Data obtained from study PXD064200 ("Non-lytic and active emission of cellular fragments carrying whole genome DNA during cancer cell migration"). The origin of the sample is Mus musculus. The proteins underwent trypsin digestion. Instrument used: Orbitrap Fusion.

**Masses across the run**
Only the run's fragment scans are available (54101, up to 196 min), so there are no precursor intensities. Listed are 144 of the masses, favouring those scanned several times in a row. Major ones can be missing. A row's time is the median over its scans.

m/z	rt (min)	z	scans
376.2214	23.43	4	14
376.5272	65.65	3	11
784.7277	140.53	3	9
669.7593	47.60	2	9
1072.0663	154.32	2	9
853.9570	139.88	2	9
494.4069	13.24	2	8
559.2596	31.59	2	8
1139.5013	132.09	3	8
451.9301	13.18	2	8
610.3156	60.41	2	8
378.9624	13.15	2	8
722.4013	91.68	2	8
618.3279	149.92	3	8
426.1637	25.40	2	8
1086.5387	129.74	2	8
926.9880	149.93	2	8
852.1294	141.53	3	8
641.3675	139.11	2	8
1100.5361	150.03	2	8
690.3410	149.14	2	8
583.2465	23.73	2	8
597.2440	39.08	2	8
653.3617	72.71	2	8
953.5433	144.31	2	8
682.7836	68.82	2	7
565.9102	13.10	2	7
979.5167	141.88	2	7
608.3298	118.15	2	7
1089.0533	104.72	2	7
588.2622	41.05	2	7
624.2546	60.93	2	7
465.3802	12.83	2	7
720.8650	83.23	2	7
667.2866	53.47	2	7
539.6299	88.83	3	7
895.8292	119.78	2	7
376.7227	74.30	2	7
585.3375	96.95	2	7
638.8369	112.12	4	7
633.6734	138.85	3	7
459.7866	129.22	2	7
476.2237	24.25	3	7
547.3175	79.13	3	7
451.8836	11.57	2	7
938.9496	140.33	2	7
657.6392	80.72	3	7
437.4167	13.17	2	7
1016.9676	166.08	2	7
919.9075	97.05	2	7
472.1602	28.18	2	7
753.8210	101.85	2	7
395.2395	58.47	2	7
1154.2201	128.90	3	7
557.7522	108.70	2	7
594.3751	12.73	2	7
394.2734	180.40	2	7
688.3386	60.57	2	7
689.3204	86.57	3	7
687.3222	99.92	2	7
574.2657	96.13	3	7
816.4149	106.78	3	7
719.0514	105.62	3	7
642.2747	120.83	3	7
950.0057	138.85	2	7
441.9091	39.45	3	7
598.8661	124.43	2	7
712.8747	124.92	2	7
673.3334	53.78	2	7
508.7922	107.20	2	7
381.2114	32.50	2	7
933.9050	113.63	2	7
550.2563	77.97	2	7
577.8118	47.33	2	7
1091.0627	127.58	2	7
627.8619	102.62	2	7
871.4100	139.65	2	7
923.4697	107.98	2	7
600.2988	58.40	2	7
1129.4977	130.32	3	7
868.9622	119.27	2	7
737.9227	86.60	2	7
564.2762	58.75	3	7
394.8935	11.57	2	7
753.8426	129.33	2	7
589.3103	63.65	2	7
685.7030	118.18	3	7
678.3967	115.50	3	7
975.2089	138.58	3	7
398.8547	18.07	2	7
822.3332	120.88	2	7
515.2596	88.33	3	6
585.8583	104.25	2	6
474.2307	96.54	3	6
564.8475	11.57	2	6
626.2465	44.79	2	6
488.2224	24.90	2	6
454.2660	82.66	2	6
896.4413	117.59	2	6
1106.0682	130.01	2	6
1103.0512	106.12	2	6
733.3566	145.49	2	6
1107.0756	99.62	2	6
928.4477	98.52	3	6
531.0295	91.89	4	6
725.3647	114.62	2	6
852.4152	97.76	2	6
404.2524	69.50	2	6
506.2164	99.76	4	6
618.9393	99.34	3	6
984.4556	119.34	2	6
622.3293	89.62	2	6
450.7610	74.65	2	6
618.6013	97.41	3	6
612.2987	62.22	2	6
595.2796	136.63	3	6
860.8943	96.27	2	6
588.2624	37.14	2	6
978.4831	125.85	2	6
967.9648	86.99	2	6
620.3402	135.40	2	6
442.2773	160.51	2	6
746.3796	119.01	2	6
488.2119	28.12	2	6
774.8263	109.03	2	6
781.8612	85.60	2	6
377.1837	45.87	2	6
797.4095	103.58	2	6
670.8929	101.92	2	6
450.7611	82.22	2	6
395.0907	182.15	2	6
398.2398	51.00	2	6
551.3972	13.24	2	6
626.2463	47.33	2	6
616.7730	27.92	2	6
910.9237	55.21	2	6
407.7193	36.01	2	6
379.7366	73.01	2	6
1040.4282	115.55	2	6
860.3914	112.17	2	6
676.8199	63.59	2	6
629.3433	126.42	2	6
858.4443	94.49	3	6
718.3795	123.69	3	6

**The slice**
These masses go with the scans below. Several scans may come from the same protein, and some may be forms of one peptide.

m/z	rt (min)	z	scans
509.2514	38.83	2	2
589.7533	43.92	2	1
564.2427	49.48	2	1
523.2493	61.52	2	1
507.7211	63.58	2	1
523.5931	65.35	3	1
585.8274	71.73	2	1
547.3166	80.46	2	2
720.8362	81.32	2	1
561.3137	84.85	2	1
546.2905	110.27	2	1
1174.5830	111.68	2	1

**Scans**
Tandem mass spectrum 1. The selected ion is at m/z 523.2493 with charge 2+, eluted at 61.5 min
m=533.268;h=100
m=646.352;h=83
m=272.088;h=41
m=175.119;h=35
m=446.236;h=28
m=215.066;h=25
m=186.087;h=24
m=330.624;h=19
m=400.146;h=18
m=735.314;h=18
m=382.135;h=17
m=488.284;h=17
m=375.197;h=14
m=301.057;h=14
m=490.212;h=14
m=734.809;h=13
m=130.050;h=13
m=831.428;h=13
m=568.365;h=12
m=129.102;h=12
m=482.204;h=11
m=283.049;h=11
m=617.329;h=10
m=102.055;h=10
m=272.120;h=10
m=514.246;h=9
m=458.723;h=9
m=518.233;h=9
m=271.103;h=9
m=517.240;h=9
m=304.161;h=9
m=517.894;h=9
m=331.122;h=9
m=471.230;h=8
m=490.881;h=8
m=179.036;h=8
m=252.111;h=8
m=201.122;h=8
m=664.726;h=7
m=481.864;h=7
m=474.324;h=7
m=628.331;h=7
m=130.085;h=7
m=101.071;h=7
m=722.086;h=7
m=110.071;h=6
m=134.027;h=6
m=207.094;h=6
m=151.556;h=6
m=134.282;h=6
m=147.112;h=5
Putative IDs:
- [+27.9949]-GEGQLSAAER, 90%
Protein: Elongation factor 2 (Eef2, P58252)
Fragment annotation: 101.071 is Q immonium, 102.055 is E immonium, 175.119 is y1, 186.087 is int(GQ), 201.122 is int(LS), 215.066 is b2, 272.088 is b3, 304.161 is y2, 375.197 is y3, 382.135 is b4-18, 400.146 is b4, 446.236 is y4, 514.246 is precursor-18(2+), 533.268 is y5, 646.352 is y6, 831.428 is y8

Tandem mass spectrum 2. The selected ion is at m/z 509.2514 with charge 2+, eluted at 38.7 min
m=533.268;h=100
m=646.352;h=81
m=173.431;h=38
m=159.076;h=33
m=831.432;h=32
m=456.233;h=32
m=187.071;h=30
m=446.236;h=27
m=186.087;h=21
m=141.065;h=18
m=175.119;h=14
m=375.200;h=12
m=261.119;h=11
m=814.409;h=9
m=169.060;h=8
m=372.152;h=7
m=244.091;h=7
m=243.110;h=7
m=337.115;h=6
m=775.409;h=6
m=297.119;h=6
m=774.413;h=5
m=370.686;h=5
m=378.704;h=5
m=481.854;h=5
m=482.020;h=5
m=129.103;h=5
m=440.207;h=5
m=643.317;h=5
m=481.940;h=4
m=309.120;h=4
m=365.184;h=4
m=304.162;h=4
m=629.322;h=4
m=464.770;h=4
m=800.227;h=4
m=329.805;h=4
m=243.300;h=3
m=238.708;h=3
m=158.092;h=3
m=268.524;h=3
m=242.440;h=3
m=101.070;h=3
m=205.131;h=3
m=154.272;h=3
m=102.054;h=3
Compared with scan 1, this peptide measures about 28.00 Da lighter. Recurring here: that scan's y1, y2, y3, y4, y5, y6 and y8. Shifted by that mass: that scan's b2 to 187.071, b3 to 244.091, b4 to 372.152.
Putative IDs:
- GEGQLSAAER, 99%
Protein: Elongation factor 2 (Eef2, P58252)
Fragment annotation: 101.070 is Q immonium, 102.054 is E immonium, 158.092 is y1-17, 159.076 is a2, 169.060 is b2-18, 175.119 is y1, 186.087 is int(GQ), 187.071 is b2, 244.091 is b3, 304.162 is y2, 372.152 is b4, 375.200 is y3, 378.704 is y7-18(2+), 446.236 is y4, 533.268 is y5, 629.322 is y6-17, 646.352 is y6, 774.413 is y7, 814.409 is y8-17, 831.432 is y8

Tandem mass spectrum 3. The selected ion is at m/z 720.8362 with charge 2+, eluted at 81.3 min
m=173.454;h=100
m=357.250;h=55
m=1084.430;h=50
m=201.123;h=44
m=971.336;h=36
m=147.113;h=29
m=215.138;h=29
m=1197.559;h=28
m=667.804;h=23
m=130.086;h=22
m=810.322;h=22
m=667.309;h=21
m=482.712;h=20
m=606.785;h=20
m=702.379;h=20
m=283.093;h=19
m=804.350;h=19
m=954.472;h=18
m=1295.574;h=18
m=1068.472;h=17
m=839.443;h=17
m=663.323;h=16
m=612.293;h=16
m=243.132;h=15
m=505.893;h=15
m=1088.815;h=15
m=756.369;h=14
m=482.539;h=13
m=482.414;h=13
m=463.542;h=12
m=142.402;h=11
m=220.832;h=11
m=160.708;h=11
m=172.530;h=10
Putative IDs:
- DLEEDHAC[+58.0055]IPIK, 99%
Protein: Elongation factor 2 (Eef2, P58252)
Fragment annotation: 130.086 is y1-17, 147.113 is y1, 201.123 is a2, 215.138 is int(LE-28), 243.132 is int(LE), 357.250 is y3, 606.785 is y10(2+), 663.323 is y11(2+), 702.379 is y6, 810.322 is b7, 839.443 is y7, 954.472 is y8, 971.336 is b8, 1084.430 is b9

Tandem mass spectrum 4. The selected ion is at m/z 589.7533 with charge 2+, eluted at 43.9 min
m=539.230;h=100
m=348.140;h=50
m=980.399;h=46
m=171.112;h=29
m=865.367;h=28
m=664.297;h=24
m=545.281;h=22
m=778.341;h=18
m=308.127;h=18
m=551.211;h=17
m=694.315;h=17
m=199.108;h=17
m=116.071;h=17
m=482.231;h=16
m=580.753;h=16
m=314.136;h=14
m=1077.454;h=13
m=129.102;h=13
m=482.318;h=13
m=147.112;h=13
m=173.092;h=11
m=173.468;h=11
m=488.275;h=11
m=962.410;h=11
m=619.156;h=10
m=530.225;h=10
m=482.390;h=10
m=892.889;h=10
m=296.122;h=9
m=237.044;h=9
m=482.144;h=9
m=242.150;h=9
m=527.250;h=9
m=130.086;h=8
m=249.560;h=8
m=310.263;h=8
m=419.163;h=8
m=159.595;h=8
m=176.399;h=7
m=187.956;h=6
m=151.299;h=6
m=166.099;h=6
Putative IDs:
- TPDSNLDQC[+58.0055]K, 99%
Protein: High affinity cationic amino acid transporter 1 (Slc7a1, Q09143)
Fragment annotation: 129.102 is y1-18, 130.086 is y1-17, 147.112 is y1, 171.112 is a2, 199.108 is b2, 296.122 is b3-18, 308.127 is y2, 314.136 is b3, 419.163 is y3-17, 527.250 is int(PDSNL), 530.225 is y9-18(2+), 539.230 is y9(2+), 551.211 is y4, 580.753 is precursor-18(2+), 664.297 is y5, 778.341 is y6, 865.367 is y7, 980.399 is y8, 1077.454 is y9

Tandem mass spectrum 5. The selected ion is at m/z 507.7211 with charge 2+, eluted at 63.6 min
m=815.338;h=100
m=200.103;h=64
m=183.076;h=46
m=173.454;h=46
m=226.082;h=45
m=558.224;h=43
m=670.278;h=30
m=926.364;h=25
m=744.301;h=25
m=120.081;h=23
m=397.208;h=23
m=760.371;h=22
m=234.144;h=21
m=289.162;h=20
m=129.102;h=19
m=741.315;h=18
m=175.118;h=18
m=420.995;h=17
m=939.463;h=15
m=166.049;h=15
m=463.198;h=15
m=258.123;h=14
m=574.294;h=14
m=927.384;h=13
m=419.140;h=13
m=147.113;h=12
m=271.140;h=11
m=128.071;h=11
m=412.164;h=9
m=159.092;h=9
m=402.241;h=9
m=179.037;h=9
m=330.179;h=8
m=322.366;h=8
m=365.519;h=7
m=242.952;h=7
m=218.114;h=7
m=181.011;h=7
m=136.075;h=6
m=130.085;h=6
Putative IDs:
- AQAWC[+58.0055]YSK, 99%
Protein: Ras-related protein Rab-7a (Rab7a, P51150)
Fragment annotation: 129.102 is y1-18, 130.085 is y1-17, 136.075 is Y immonium, 147.113 is y1, 159.092 is W immonium, 183.076 is b2-17, 200.103 is b2, 234.144 is y2, 258.123 is int(AW), 271.140 is b3, 397.208 is y3, 419.140 is int(AWC[+58.0055]), 463.198 is y7-18(2+), 558.224 is y4, 744.301 is y5, 815.338 is y6, 926.364 is y7-17

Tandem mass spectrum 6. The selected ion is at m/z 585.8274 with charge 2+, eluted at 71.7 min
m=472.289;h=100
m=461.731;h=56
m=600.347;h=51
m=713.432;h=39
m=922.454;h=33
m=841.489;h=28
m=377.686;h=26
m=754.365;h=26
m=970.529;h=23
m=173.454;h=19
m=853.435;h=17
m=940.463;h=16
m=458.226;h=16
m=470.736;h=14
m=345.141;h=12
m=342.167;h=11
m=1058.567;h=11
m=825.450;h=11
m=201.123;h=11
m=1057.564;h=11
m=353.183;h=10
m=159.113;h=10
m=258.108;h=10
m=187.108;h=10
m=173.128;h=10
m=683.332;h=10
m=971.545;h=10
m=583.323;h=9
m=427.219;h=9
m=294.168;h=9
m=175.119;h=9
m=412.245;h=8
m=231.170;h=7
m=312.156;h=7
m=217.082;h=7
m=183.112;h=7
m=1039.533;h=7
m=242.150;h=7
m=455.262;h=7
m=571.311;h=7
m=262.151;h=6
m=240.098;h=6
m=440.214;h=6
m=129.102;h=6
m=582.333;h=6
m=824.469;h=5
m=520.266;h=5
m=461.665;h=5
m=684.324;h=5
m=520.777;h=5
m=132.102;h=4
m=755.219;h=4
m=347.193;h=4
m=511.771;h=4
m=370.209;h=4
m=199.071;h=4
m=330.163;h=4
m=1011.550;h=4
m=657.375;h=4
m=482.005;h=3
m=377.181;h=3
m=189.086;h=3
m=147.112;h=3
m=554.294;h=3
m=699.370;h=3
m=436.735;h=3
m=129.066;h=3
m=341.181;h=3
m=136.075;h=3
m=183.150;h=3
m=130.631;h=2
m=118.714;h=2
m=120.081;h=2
Putative IDs:
- SSVSPIQIPSR, 85%
- something unlisted, 15%
Protein: Lon protease homolog 2, peroxisomal (Lonp2, Q9DBN5)
Fragment annotation: 175.119 is y1, 262.151 is y2, 440.214 is b5-18, 455.262 is y4-17, 458.226 is b5, 472.289 is y4, 571.311 is b6, 582.333 is y5-18, 583.323 is y5-17, 600.347 is y5, 699.370 is b7, 713.432 is y6

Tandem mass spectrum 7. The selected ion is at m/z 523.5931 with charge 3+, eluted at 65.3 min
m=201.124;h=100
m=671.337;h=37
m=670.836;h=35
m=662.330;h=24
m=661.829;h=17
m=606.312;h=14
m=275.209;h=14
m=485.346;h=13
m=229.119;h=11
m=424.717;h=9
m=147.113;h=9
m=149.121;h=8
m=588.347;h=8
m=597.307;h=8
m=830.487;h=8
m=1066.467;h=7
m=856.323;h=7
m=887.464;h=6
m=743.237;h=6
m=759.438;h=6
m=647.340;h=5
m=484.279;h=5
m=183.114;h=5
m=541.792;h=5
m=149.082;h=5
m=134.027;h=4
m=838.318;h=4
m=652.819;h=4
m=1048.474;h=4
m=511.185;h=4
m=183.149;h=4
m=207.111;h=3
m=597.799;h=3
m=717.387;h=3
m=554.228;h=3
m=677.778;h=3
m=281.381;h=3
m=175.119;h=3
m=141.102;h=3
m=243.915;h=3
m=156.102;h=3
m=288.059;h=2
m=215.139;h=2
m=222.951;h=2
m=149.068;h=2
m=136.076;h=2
Relative to scan 3, this peptide measures about 128.10 Da heavier. Shared peaks include scan 3's y1. Moved by the same mass, divided by the ion's charge: scan 3's y3 to 485.346 (y4 here), y6 to 830.487 (y7 here), y10(2+) to 670.836 (y11(2+) here).
Putative IDs:
- DLEEDHAC[+58.0055]IPIKK, 99%
Protein: Elongation factor 2 (Eef2, P58252)
Fragment annotation: 147.113 is y1, 201.124 is a2, 229.119 is b2, 275.209 is y2, 484.279 is y8(2+), 485.346 is y4, 511.185 is int(EEDH), 541.792 is y9(2+), 597.307 is y10-18(2+), 597.799 is y10-17(2+), 606.312 is y10(2+), 661.829 is y11-18(2+), 662.330 is y11-17(2+), 670.836 is y11(2+), 671.337 is y11(2+) iso1, 759.438 is y6, 830.487 is y7

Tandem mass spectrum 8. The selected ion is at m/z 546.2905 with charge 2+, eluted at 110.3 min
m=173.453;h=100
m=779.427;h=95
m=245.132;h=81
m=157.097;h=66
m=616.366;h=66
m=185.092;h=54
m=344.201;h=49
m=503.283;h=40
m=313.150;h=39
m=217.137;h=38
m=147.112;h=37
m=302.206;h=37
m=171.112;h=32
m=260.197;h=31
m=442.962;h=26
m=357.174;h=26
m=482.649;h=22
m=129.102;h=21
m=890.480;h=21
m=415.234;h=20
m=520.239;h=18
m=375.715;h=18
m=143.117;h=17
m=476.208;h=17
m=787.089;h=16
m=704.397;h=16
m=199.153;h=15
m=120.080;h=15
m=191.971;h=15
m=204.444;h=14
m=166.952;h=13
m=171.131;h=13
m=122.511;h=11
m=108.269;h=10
Putative IDs:
- [+27.9949]-GVQYLNEIK, 85%
- something unlisted, 15%
Protein: Elongation factor 2 (Eef2, P58252)
Fragment annotation: 129.102 is y1-18, 147.112 is y1, 157.097 is a2, 185.092 is b2, 260.197 is y2, 313.150 is b3, 357.174 is int(LNE), 476.208 is b4, 503.283 is y4, 520.239 is int(YLNE), 616.366 is y5, 779.427 is y6

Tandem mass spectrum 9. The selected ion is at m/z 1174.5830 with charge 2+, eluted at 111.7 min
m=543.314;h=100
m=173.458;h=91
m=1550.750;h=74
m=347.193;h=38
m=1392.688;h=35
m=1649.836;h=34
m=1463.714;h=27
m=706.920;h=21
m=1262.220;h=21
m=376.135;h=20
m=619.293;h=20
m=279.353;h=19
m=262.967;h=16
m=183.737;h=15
Putative IDs:
- VDQNELVSASESQTGFLPVAEK, 90%
Protein: High affinity cationic amino acid transporter 1 (Slc7a1, Q09143)
Fragment annotation: 347.193 is y3, 543.314 is y5, 1392.688 is y13, 1463.714 is y14, 1550.750 is y15, 1649.836 is y16

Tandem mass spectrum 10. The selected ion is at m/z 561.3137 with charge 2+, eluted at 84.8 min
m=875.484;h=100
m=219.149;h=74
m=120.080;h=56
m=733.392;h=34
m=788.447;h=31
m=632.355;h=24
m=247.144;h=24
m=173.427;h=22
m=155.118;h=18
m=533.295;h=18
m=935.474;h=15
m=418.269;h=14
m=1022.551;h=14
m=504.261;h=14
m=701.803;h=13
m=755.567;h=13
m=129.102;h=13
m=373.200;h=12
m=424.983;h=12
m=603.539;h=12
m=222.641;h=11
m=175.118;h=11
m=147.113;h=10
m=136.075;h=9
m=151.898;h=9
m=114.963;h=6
Putative IDs:
- VFSGVVS[+27.9949]TGLK, 85%
- VFSGVVST[+27.9949]GLK, 5%
The fragments leave the site open.
Protein: Elongation factor 2 (Eef2, P58252)
Fragment annotation under the best match: 120.080 is F immonium, 129.102 is y1-18, 147.113 is y1, 219.149 is a2, 247.144 is b2, 418.269 is y4, 533.295 is y5, 632.355 is y6, 788.447 is y8, 875.484 is y9, 1022.551 is y10

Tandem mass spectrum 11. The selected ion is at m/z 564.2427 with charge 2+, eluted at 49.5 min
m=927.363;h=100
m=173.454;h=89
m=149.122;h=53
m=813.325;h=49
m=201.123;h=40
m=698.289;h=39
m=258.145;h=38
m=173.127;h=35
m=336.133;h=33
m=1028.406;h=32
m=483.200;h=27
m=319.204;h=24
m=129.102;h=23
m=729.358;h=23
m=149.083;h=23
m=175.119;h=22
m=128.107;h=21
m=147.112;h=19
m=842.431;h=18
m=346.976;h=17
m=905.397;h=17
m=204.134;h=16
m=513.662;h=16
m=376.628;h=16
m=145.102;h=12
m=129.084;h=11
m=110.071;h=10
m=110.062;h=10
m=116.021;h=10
Putative IDs:
- VTNDNTFC[+58.0055]R, 99%
Protein: CCN family member 2 (Ccn2, P29268)
Fragment annotation: 173.127 is a2, 175.119 is y1, 201.123 is b2, 336.133 is y2, 483.200 is y3, 698.289 is y5, 813.325 is y6, 927.363 is y7, 1028.406 is y8

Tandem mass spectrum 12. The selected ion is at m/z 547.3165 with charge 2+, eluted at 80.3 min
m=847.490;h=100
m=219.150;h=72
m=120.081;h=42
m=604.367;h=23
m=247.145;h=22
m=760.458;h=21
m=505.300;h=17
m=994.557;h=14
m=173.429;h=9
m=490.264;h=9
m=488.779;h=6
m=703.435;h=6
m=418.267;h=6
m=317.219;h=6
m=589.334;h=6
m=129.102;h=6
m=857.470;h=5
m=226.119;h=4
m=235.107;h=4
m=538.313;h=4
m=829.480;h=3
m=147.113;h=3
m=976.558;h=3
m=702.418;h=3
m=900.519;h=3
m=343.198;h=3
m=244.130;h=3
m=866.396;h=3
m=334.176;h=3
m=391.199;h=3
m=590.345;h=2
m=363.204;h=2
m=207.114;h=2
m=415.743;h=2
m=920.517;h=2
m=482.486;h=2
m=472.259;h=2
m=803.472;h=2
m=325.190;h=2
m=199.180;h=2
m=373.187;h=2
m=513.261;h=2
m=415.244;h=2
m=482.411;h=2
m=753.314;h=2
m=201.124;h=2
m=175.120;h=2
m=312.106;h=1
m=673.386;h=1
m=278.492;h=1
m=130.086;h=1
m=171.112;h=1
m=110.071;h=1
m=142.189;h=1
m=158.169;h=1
Relative to scan 10, this peptide measures about 27.99 Da lighter. Shared peaks include that scan's b2, y1 and y4. Shifted by that mass: that scan's y5 to 505.300, y6 to 604.367, y8 to 760.458, y9 to 847.490, y10 to 994.557.
Putative IDs:
- VFSGVVSTGLK, 99%
Protein: Elongation factor 2 (Eef2, P58252)
Fragment annotation: 120.081 is F immonium, 129.102 is y1-18, 130.086 is y1-17, 147.113 is y1, 171.112 is int(GL), 207.114 is int(FS-28), 219.150 is a2, 226.119 is int(SGV-18), 235.107 is int(FS), 244.130 is int(SGV), 247.145 is b2, 317.219 is y3, 334.176 is b3, 343.198 is int(SGVV), 363.204 is a4, 373.187 is b4-18, 391.199 is b4, 415.244 is y9-18(2+), 418.267 is y4, 472.259 is b5-18, 488.779 is y10-18(2+), 490.264 is b5, 505.300 is y5, 538.313 is precursor-18(2+), 589.334 is b6, 604.367 is y6, 703.435 is y7, 760.458 is y8, 829.480 is y9-18, 847.490 is y9, 976.558 is y10-18, 994.557 is y10

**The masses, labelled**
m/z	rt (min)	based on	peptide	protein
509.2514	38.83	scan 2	GEGQLSAAER	Eef2
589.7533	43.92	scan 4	TPDSNLDQC[+58.0055]K	Slc7a1
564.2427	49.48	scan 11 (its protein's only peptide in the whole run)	VTNDNTFC[+58.0055]R	Ccn2 (rests on one peptide)
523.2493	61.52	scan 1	[+27.9949]-GEGQLSAAER	Eef2
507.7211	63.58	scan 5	AQAWC[+58.0055]YSK	Rab7a
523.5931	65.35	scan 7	DLEEDHAC[+58.0055]IPIKK	Eef2
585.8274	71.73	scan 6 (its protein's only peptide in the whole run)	SSVSPIQIPSR	Lonp2 (rests on one peptide)
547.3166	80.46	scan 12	VFSGVVSTGLK	Eef2
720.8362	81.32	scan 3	DLEEDHAC[+58.0055]IPIK	Eef2
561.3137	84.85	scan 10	VFSGVVS[+27.9949]TGLK (site uncertain)	Eef2
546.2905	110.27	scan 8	[+27.9949]-GVQYLNEIK	Eef2
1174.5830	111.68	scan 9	VDQNELVSASESQTGFLPVAEK	Slc7a1

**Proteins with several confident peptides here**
- Scans 1, 2, 3, 7, 8, 10 and 12: 5 peptides of Elongation factor 2 (Eef2, P58252). These scans cover residues 240-249, 416-426, 560-572 and 668-676 of its 858 residues.
- Scans 4 and 9: 2 peptides of High affinity cationic amino acid transporter 1 (Slc7a1, Q09143). These scans cover residues 446-467 and 613-622 of its 622 residues.